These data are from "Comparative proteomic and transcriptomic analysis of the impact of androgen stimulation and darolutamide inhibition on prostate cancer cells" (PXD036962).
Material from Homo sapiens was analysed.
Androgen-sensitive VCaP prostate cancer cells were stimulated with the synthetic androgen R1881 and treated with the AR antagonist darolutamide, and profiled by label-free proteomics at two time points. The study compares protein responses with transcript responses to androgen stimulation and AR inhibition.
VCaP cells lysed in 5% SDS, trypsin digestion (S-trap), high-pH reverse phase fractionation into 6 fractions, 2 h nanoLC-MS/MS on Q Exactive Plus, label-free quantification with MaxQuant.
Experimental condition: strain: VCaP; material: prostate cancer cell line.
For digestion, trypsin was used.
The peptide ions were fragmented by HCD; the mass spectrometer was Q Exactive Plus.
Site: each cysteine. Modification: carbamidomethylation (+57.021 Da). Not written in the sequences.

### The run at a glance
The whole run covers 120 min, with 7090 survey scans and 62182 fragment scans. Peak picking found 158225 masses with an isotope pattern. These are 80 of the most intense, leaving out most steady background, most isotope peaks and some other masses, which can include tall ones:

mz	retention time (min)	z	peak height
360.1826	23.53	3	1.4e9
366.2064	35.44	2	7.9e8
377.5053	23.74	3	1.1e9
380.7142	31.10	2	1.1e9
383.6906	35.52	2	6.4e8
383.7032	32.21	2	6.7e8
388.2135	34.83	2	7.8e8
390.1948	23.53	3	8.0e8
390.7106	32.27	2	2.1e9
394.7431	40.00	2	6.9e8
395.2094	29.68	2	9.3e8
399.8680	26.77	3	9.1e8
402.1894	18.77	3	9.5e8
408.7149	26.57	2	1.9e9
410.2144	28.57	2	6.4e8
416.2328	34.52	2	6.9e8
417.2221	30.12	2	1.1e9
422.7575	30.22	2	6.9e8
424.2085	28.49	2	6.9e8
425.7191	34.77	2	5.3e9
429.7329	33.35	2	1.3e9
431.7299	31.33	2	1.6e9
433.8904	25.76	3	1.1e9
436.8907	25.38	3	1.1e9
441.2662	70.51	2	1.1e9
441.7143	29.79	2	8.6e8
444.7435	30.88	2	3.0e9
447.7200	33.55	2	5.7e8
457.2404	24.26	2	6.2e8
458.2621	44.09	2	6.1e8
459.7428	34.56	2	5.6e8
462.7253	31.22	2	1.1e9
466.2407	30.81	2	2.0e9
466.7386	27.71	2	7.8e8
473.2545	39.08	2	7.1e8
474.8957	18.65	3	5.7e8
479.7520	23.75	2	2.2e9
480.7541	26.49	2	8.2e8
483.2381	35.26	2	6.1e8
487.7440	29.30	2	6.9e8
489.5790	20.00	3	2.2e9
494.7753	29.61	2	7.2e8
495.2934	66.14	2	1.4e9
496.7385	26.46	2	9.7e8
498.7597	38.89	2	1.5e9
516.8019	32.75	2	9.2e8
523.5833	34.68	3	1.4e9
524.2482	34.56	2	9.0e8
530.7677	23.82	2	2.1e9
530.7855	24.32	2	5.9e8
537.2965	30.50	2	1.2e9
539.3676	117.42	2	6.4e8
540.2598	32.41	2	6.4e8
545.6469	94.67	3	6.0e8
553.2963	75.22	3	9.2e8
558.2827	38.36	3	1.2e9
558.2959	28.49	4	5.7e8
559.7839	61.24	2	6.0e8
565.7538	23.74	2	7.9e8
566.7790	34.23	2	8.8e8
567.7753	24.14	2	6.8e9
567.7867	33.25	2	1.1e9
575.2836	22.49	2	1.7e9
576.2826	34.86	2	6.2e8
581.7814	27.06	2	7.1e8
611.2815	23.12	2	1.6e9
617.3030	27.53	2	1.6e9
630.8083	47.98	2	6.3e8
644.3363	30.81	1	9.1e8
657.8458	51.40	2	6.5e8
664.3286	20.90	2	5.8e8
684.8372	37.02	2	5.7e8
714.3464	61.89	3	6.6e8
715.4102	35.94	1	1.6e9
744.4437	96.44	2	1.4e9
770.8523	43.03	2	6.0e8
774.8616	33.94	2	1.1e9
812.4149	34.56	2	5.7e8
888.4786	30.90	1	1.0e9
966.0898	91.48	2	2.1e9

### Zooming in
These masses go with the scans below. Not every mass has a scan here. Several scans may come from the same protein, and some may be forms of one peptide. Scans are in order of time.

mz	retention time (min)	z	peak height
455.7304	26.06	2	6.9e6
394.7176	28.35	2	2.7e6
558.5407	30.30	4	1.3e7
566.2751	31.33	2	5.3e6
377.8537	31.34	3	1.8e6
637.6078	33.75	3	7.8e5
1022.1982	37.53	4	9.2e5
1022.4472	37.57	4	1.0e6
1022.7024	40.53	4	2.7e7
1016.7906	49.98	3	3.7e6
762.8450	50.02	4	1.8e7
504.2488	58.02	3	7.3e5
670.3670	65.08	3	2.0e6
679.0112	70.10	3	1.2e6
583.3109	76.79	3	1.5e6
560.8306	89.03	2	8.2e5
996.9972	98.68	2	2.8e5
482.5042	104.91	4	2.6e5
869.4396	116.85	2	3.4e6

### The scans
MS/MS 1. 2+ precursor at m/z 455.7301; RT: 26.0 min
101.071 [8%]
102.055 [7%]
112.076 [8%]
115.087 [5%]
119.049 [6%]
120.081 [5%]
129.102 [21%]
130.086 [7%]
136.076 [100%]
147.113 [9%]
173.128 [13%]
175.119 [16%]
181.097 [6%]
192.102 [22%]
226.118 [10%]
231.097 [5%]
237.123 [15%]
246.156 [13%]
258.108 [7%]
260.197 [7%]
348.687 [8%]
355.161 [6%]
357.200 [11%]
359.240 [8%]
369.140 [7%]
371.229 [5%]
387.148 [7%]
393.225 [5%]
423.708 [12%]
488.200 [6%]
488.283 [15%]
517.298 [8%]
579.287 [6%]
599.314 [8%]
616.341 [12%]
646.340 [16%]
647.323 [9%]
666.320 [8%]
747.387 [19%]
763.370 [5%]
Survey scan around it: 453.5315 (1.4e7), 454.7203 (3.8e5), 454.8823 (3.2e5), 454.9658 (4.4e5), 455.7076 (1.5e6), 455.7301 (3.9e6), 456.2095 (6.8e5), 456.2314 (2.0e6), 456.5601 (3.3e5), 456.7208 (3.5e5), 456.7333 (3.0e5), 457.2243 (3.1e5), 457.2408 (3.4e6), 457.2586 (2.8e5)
Likeliest peptide: YTEEQIK - near certain
Source protein: Zinc fingers and homeoboxes protein 1 (ZHX1, Q9UKY1)
Annotation:
immonium Q 101.071
immonium E 102.055
y1-H2O 129.102
y1-NH3 130.086
immonium Y 136.076
y1 147.113
a2 237.123
y2 260.197
int. EEQ-H2O 369.140
y3-NH3 371.229
int. EEQ 387.148
int. TEEQ 488.200
y4 517.298
y5 646.340
y6 747.387

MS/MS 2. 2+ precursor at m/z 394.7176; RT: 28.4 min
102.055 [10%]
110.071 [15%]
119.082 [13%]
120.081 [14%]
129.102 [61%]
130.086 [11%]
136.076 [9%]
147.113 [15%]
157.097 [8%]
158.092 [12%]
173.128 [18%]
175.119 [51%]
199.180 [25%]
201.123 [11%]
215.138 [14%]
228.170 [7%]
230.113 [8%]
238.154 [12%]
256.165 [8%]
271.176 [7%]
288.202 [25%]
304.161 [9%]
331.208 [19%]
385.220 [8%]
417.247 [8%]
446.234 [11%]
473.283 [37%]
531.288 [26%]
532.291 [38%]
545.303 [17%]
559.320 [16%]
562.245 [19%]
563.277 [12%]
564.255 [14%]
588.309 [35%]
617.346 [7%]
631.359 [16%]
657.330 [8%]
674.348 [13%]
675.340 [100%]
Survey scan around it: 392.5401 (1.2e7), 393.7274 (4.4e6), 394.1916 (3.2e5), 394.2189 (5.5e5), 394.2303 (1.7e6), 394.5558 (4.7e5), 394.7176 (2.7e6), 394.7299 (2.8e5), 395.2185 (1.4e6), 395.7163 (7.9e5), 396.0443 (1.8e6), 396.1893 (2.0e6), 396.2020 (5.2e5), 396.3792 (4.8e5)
Likeliest peptide: TQIDVGR - likely
Source protein: Lysine-specific demethylase 4C (KDM4C, Q9H3R0), if the peptide is right
Annotation:
y1-NH3 158.092
y1 175.119
b2 230.113
y3 331.208
y4 446.234
y5 559.320

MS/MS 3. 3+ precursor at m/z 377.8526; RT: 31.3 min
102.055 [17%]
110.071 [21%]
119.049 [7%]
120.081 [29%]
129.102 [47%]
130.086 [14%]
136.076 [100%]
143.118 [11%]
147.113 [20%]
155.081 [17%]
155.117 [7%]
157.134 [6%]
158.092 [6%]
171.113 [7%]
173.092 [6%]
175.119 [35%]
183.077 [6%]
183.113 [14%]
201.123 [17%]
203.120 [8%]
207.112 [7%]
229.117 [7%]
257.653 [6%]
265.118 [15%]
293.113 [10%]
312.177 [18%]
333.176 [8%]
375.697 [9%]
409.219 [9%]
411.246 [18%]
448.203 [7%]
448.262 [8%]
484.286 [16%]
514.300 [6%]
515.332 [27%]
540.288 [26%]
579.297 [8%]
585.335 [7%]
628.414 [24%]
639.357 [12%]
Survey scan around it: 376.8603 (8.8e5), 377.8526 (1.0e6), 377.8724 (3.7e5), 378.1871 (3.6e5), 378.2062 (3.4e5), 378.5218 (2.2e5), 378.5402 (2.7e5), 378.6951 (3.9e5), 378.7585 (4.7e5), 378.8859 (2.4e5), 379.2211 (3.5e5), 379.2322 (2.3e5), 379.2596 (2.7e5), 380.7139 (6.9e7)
Likeliest peptide: EAYEVEVHR - near certain
Source protein: Protein O-linked-mannose beta-1,2-N-acetylglucosaminyltransferase 1 (POMGNT1, Q8WZA1)
Annotation:
a1 102.055
immonium H 110.071
immonium Y 136.076
y1-NH3 158.092
a2 173.092
y1 175.119
b2-H2O 183.077
int. EV-CO 201.123
int. EV 229.117
int. YE-CO 265.118
int. YE 293.113
y2 312.177
y6-H2O^2 375.697
y3 411.246
y4 540.288
y5 639.357

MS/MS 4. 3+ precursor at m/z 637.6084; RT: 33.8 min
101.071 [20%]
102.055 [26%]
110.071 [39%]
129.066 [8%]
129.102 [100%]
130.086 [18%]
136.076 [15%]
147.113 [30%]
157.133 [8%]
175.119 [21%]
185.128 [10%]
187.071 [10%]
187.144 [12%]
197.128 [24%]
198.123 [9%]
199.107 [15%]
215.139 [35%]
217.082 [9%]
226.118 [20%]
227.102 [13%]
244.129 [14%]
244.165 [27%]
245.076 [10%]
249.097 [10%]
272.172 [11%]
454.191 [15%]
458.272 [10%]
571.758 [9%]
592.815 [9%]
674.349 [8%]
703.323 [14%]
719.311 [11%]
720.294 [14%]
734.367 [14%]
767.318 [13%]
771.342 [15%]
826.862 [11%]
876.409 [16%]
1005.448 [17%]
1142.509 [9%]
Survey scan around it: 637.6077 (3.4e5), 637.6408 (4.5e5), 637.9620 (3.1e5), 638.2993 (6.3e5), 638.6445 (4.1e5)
Likeliest peptide: N(+0.98)KEDQYDHLDAADM(+15.99)TK - toss-up
Source protein: Heat shock 70 kDa protein 4 (HSPA4, P34932), if the peptide is right
Annotation:
immonium Q 101.071
immonium E 102.055
immonium H 110.071
y1-H2O 129.102
y1-NH3 130.086
immonium Y 136.076
y1 147.113
b2-H2O 226.118
b2-NH3 227.102
b2 244.129
y7-CH4SO 703.323
y7 767.318

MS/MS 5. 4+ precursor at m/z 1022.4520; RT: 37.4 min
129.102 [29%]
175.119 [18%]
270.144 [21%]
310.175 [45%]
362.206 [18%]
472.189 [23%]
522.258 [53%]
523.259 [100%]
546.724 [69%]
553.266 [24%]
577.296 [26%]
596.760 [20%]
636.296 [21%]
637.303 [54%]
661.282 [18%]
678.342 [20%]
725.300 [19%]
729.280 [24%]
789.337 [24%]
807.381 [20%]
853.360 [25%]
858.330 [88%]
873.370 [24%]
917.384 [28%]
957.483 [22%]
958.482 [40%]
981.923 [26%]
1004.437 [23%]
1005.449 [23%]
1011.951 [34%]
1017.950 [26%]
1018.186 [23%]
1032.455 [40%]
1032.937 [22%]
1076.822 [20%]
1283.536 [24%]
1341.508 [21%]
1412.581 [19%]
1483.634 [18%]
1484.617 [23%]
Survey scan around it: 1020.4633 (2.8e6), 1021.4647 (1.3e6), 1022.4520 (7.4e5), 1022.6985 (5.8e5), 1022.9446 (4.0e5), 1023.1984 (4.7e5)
Likeliest peptide: MQVDQEEPHVEEQQQQTPAENKAESEEMETSQAGSK - toss-up
Source protein: Heat shock 70 kDa protein 4 (HSPA4, P34932), if the peptide is right
Annotation:
y1-H2O 129.102
int. TPA 270.144
y4 362.206
y6 577.296
y7 678.342
y8 807.381
y19^2 1011.951
p-H2O^4 1017.950
p-NH3^4 1018.186
b17^2 1032.937
y12 1283.536
y13 1412.581
y14 1483.634

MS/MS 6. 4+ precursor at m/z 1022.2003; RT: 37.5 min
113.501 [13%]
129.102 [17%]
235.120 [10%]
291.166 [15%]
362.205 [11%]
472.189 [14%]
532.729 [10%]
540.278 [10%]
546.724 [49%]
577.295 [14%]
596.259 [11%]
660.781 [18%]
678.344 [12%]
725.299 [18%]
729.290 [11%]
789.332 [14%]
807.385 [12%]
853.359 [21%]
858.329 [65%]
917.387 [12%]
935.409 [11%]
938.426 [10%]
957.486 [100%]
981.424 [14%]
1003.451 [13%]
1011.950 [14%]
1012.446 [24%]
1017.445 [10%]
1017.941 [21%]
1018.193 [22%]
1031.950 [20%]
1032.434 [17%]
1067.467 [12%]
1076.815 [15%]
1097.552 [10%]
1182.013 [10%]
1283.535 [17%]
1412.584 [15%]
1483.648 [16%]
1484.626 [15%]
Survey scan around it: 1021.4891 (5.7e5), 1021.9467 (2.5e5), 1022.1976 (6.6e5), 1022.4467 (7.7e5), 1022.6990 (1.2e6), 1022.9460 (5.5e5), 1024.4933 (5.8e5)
Likeliest peptide: M(+15.99)QVDQEEPHVEEQQQ(-17.03)QTPAENKAESEEMETSQAGSK - long shot or M(+15.99)QVDQEEPHVEEQQQQ(-17.03)TPAENKAESEEMETSQAGSK - long shot
Too few site-determining ions to place the modification firmly.
Source protein: Heat shock 70 kDa protein 4 (HSPA4, P34932), if the peptide is right
Annotation, assuming the first:
y1-H2O 129.102
int. PH 235.120
y3 291.166
y4 362.205
b4-H2O 472.189
int. PAENK 540.278
b9-H2O^2 546.724
y6 577.295
b10-H2O^2 596.259
b11-H2O^2 660.781
y7 678.344
b12-H2O^2 725.299
b6-H2O 729.290
b13-H2O^2 789.332
y8 807.385
b14-H2O^2 853.359
b7-H2O 858.329
y9 938.426
y19^2 1011.950
y19^2 isotope 1012.446
p-NH3^4 1017.941
p-NH3^4 isotope 1018.193
b17^2 1032.434
y10 1067.467
y22^2 1182.013
y12 1283.535
y13 1412.584

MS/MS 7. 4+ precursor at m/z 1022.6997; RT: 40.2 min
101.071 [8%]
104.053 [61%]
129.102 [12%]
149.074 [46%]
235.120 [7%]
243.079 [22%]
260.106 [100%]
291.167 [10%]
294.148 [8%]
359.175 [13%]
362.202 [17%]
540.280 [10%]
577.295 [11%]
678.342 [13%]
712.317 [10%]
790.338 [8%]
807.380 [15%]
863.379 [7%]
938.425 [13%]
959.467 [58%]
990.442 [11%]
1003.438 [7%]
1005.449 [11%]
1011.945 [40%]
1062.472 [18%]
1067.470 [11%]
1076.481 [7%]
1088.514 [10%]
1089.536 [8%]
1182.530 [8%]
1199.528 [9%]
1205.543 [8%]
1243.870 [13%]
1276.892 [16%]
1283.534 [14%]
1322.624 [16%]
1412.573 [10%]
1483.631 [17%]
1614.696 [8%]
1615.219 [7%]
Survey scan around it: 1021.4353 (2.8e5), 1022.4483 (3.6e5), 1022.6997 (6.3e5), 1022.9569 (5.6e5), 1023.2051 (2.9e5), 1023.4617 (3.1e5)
Likeliest peptide: MQVDQEEPHVEEQQQQTPAENKAESEEMETSQAGSK selected as M+1 - likely or MQVDQEEPHVEEQQQ(+0.98)QTPAENKAESEEMETSQAGSK - long shot or MQVDQEEPHVEEQQQQ(+0.98)TPAENKAESEEMETSQAGSK - long shot or MQVDQEEPHVEEQQ(+0.98)QQTPAENKAESEEMETSQAGSK - long shot
Source protein: Heat shock 70 kDa protein 4 (HSPA4, P34932)
Annotation, assuming the first:
immonium Q 101.071
immonium M 104.053
y1-H2O 129.102
int. PH 235.120
b2-NH3 243.079
b2 260.106
y3 291.167
b3 359.175
y4 362.202
int. PAENK 540.280
y6 577.295
y7 678.342
b13^2 790.338
y8 807.380
y16^2 863.379
y9 938.425
y19-NH3^2 1003.438
y19^2 1011.945
y20^2 1062.472
y10 1067.470
y29^3 1076.481
y12 1283.534
y13 1412.573
y14 1483.631

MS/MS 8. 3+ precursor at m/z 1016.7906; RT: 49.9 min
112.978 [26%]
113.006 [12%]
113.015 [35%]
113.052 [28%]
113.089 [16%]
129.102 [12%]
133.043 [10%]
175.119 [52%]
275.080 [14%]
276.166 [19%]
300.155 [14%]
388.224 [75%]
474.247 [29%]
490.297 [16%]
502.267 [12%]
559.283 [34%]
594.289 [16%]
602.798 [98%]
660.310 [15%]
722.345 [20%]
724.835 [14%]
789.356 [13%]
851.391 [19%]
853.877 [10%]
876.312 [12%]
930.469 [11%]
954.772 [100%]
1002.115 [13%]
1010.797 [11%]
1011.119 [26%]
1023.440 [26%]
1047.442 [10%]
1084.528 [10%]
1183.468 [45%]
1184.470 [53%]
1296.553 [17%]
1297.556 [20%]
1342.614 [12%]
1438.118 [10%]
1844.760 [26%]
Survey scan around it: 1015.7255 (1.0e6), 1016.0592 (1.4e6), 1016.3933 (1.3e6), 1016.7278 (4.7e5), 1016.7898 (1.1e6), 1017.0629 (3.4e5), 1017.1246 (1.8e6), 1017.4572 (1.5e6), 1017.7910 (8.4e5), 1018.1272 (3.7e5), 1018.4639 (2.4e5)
Likeliest peptide: ADLLQREEEEEEEEDQEGDRETTIR - near certain
Source protein: Periodic tryptophan protein 2 homolog (PWP2, Q15269)
Annotation:
y1 175.119
b3 300.155
y6^2 388.224
y8^2 474.247
y4 490.297
y10-NH3^2 594.289
y10^2 602.798
y11^2 660.310
y12^2 724.835
y13^2 789.356
y14^2 853.877
y8-NH3 930.469
y23^3 954.772
p-H2O^3 1010.797
p-NH3^3 1011.119
y17^2 1047.442
b9 1084.528
b11 1342.614
b15 1844.760

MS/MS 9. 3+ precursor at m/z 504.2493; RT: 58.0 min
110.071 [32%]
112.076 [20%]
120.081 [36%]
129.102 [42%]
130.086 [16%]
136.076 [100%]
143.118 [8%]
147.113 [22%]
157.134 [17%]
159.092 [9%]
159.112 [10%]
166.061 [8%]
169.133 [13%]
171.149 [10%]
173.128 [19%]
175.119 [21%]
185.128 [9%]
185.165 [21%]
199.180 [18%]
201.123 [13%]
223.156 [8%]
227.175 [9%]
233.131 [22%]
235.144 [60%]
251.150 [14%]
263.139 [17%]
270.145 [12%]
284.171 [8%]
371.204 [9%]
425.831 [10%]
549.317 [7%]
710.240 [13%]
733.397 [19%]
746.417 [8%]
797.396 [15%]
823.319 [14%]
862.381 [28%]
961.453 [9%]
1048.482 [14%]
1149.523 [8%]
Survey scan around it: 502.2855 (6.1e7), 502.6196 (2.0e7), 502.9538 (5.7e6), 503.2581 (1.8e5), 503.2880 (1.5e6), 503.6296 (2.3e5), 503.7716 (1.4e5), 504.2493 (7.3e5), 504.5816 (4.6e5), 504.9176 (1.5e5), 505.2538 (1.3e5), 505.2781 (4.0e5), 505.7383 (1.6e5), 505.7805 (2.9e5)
Likeliest peptide: YVVTSVSW(+31.99)WSHK - toss-up or YVVTSVSWW(+31.99)SHK - toss-up
Too few site-determining ions to place the modification firmly.
Source protein: Eukaryotic translation initiation factor 3 subunit B (EIF3B, P55884)
Annotation, assuming the first:
immonium H 110.071
y1-H2O 129.102
y1-NH3 130.086
immonium Y 136.076
y1 147.113
immonium W 159.092
int. VT-CO 173.128
int. VT 201.123
a2 235.144
b2 263.139
y2 284.171
y3 371.204
y6 862.381
y7 961.453
y8 1048.482
y9 1149.523

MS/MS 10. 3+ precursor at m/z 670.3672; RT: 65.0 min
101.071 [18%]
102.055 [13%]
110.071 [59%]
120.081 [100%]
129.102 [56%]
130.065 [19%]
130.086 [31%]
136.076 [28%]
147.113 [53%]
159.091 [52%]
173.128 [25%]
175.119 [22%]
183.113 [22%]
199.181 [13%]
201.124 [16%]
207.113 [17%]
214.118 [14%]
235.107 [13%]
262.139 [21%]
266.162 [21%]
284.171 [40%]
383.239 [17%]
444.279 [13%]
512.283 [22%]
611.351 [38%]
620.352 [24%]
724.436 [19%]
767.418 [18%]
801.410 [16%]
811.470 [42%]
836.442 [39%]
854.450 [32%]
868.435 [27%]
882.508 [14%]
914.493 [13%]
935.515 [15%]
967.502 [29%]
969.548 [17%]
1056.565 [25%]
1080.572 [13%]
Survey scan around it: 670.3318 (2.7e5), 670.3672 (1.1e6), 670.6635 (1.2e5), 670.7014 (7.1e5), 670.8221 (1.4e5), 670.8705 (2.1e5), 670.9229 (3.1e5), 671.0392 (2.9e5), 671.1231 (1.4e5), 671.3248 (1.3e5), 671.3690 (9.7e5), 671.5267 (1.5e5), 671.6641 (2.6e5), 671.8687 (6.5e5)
Likeliest peptide: VNVHGIFSVSSASLVEVHK - near certain
Source protein: Heat shock 70 kDa protein 4 (HSPA4, P34932)
Annotation:
immonium E 102.055
immonium H 110.071
immonium F 120.081
y1-H2O 129.102
y1-NH3 130.086
y1 147.113
int. SL-CO 173.128
int. SL-H2O 183.113
int. SL 201.124
int. FS-CO 207.113
b2 214.118
int. FS 235.107
y2-H2O 266.162
y2 284.171
y3 383.239
y4 512.283
y5 611.351
b6 620.352
y6 724.436
b7 767.418
y7 811.470
b8-H2O 836.442
b8 854.450
y8 882.508
b9-H2O 935.515
y10 1056.565

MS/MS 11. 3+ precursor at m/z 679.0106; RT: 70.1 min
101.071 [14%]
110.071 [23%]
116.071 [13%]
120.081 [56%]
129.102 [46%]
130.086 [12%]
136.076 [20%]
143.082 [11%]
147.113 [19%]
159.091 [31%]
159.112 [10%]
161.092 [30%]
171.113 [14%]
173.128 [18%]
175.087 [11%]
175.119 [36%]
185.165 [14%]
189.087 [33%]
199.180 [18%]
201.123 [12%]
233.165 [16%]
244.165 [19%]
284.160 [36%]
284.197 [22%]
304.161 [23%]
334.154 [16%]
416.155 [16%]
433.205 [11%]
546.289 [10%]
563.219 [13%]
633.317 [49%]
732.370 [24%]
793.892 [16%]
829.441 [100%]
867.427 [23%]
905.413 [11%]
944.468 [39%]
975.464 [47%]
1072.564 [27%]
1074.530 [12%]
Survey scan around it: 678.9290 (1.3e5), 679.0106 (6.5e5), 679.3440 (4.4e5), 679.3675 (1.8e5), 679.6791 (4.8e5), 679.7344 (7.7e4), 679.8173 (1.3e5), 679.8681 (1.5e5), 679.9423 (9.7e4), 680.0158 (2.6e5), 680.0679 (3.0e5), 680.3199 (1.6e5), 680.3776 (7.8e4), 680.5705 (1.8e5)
Likeliest peptide: TSIFWNDVKDPVSIEER - near certain
Source protein: Eukaryotic translation initiation factor 3 subunit B (EIF3B, P55884)
Annotation:
immonium F 120.081
immonium W 159.091
a2 161.092
int. SI-CO 173.128
y1 175.119
b2 189.087
int. SI 201.123
b3-H2O 284.160
y2 304.161
int. FW 334.154
int. WND 416.155
y3 433.205
y4 546.289
y5 633.317
y13^2 793.892
y7 829.441
y14^2 867.427
y8 944.468
y9 1072.564
b9-NH3 1074.530

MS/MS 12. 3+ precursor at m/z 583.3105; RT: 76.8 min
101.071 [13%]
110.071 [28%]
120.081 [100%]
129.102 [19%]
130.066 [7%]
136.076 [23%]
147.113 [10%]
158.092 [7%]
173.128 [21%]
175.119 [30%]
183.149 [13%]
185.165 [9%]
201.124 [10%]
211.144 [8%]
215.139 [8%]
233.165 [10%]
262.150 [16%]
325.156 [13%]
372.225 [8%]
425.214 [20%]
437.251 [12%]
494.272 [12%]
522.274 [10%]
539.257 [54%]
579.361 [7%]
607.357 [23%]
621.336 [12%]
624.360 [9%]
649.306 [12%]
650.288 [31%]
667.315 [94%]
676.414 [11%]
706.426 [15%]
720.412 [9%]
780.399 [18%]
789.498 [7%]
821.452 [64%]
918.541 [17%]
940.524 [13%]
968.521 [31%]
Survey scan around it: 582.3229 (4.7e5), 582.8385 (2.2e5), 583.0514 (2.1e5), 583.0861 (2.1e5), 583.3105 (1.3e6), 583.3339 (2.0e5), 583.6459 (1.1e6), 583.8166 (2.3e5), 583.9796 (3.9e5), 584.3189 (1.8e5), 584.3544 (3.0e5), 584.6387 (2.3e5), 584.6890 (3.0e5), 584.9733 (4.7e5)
Likeliest peptide: TVVHGLVDFIQNYSR - near certain
Source protein: Roquin-2 (RC3H2, Q9HBD1)
Annotation:
immonium Q 101.071
immonium H 110.071
immonium F 120.081
immonium Y 136.076
y1-NH3 158.092
a2 173.128
y1 175.119
b2 201.124
y2 262.150
y5-H2O^2 325.156
y3 425.214
b4 437.251
b5 494.272
y4 539.257
a6 579.361
b6 607.357
y5-H2O 649.306
y5-NH3 650.288
y5 667.315
b7 706.426
y6 780.399
b8 821.452
a9 940.524
b9 968.521

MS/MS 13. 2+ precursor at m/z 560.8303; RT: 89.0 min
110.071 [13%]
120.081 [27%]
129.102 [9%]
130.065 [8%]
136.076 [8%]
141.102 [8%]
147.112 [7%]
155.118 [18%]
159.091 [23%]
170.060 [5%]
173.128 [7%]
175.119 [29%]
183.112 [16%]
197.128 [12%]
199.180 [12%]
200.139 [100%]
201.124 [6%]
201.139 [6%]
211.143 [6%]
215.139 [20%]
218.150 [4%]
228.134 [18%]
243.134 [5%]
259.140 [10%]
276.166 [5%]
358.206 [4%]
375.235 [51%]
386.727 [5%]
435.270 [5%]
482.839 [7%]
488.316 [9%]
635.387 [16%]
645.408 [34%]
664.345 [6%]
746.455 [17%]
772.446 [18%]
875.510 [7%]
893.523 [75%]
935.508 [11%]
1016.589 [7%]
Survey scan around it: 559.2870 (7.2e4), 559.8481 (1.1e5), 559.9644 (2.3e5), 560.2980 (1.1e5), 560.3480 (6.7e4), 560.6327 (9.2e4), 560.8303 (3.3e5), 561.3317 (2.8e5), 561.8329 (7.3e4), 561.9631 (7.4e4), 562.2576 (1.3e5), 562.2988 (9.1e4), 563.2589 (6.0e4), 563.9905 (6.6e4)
Likeliest peptide: NIFTPLLFR - near certain
Source protein: Transmembrane protein 161B (TMEM161B, Q8NDZ6)
Annotation:
immonium F 120.081
y1 175.119
a2 200.139
int. PL 211.143
b2 228.134
y3 435.270
y5 645.408
y6 746.455
y7-H2O 875.510
y7 893.523
Further peaks fit a co-eluting peptide: ELLSNWYHFLVTR [z=3] - b2 243.134, y2 276.166, y3 375.235, y4 488.316, y5 635.387, y6 772.446, y7 935.508

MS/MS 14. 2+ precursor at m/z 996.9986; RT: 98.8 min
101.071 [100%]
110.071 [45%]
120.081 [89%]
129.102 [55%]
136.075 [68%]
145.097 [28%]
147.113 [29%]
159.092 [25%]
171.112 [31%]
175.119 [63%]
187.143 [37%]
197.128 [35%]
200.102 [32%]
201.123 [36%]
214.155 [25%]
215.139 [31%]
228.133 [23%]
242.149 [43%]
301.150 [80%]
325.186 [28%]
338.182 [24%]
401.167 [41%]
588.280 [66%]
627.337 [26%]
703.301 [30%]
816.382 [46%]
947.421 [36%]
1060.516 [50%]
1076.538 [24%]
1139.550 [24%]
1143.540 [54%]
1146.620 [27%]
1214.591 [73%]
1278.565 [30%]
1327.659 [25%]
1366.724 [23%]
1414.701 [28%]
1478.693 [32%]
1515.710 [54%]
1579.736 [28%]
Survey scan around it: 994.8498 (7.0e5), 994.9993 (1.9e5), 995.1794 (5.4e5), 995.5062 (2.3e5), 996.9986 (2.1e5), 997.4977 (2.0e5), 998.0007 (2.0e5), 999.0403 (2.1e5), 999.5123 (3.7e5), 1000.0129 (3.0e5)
Likeliest peptide: TAQLTSLAM(+15.99)LMLDSYYR - near certain
Source protein: Phosphatidylinositol-3-phosphate phosphatase MTMR1 (MTMR1, Q13613)
Annotation:
immonium Q 101.071
immonium Y 136.075
a2 145.097
y1 175.119
b3 301.150
y2 338.182
y4 588.280
y5 703.301
y6 816.382
y7 947.421
y8 1060.516
y9-CH4SO 1143.540
y10 1278.565
y11-CH4SO 1327.659
y12-CH4SO 1414.701
y12 1478.693
y13 1579.736

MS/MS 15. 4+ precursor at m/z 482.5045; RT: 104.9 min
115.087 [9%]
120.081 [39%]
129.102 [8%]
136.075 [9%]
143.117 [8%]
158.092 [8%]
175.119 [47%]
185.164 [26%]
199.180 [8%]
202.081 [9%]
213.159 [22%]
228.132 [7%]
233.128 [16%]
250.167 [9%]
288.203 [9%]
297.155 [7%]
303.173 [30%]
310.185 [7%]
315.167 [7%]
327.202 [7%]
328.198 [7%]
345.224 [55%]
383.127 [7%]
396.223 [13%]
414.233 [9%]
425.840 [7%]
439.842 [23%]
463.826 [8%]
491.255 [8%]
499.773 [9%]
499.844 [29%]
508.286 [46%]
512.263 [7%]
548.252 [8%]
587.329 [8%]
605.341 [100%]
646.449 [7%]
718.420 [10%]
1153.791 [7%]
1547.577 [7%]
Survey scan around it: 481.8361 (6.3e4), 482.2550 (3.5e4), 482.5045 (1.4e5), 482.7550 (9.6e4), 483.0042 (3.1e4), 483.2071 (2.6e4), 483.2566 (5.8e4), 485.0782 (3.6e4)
Likeliest peptide: KGTYFDAIITDPPYGIR - very likely
Source protein: tRNA (guanine(10)-N(2))-methyltransferase TRMT11 (TRMT11, Q7Z4G4)
Annotation:
immonium F 120.081
immonium Y 136.075
y1-NH3 158.092
y1 175.119
y2 288.203
y5^2 303.173
y3-NH3 328.198
y3 345.224
y4 508.286
y5 605.341

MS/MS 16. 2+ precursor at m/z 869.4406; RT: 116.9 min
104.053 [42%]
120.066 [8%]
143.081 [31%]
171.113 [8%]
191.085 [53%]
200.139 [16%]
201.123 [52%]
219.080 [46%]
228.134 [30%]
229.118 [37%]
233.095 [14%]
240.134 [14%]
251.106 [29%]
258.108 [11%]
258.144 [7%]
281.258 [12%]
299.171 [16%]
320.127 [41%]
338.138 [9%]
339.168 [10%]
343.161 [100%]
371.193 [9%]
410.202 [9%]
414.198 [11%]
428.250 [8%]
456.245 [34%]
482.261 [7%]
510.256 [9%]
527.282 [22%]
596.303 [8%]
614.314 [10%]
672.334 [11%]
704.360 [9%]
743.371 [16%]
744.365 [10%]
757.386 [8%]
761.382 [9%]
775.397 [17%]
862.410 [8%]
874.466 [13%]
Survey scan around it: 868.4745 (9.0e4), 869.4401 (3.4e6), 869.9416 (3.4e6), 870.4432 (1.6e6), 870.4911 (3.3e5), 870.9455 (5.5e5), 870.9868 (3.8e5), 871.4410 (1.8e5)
Likeliest peptide: DINLASFIEQVAVSMT - near certain
Source protein: Pterin-4-alpha-carbinolamine dehydratase (PCBD1, P61457)
Annotation:
immonium M 104.053
y1 120.066
int. VA 171.113
int. SM-CO 191.085
int. IN-CO 200.139
a2 201.123
int. SM 219.080
int. IN 228.134
b2 229.118
y2-H2O 233.095
int. AVS-H2O 240.134
y2 251.106
int. EQ 258.108
int. AVS 258.144
int. NLA 299.171
y3-H2O 320.127
y3 338.138
b3 343.161
int. IEQ 371.193
a4 428.250
b4 456.245
b5-NH3 510.256
b5 527.282
b6-H2O 596.303
b6 614.314
b7-H2O 743.371
b7 761.382
b8 874.466

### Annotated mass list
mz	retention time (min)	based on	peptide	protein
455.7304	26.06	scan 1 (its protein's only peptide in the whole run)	YTEEQIK	ZHX1 (rests on one peptide)
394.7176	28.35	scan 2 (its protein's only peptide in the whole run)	TQIDVGR (uncertain)	KDM4C, if the peptide is right (rests on one peptide)
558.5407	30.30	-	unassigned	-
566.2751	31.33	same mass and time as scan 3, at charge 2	EAYEVEVHR	POMGNT1
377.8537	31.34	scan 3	EAYEVEVHR	POMGNT1
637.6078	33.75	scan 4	N(+0.98)KEDQYDHLDAADM(+15.99)TK (uncertain)	HSPA4, if the peptide is right
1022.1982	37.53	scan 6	M(+15.99)QVDQEEPHVEEQQQ(-17.03)QTPAENKAESEEMETSQAGSK (only a guess)	HSPA4, if the peptide is right
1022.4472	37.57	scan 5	MQVDQEEPHVEEQQQQTPAENKAESEEMETSQAGSK (uncertain)	HSPA4, if the peptide is right
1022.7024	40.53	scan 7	MQVDQEEPHVEEQQQQTPAENKAESEEMETSQAGSK selected as M+1 (modification uncertain)	HSPA4
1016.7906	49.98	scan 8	ADLLQREEEEEEEEDQEGDRETTIR	PWP2
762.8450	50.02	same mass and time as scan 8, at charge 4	ADLLQREEEEEEEEDQEGDRETTIR	PWP2
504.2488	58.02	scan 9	YVVTSVSW(+31.99)WSHK (site uncertain)	EIF3B
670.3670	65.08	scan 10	VNVHGIFSVSSASLVEVHK	HSPA4
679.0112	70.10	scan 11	TSIFWNDVKDPVSIEER	EIF3B
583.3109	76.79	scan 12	TVVHGLVDFIQNYSR	RC3H2
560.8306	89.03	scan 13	NIFTPLLFR	TMEM161B
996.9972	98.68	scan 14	TAQLTSLAM(+15.99)LMLDSYYR	MTMR1
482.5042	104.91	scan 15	KGTYFDAIITDPPYGIR	TRMT11
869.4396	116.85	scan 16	DINLASFIEQVAVSMT	PCBD1

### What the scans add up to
- Scans 7 and 10: 2 peptides of Heat shock 70 kDa protein 4 (HSPA4, P34932). These scans cover residues 484-502 and 522-557 of its 840 residues. Scans 4, 5 and 6 may belong here too.
- Scans 9 and 11: 2 peptides of Eukaryotic translation initiation factor 3 subunit B (EIF3B, P55884). These scans cover residues 316-332 and 665-676 of its 814 residues.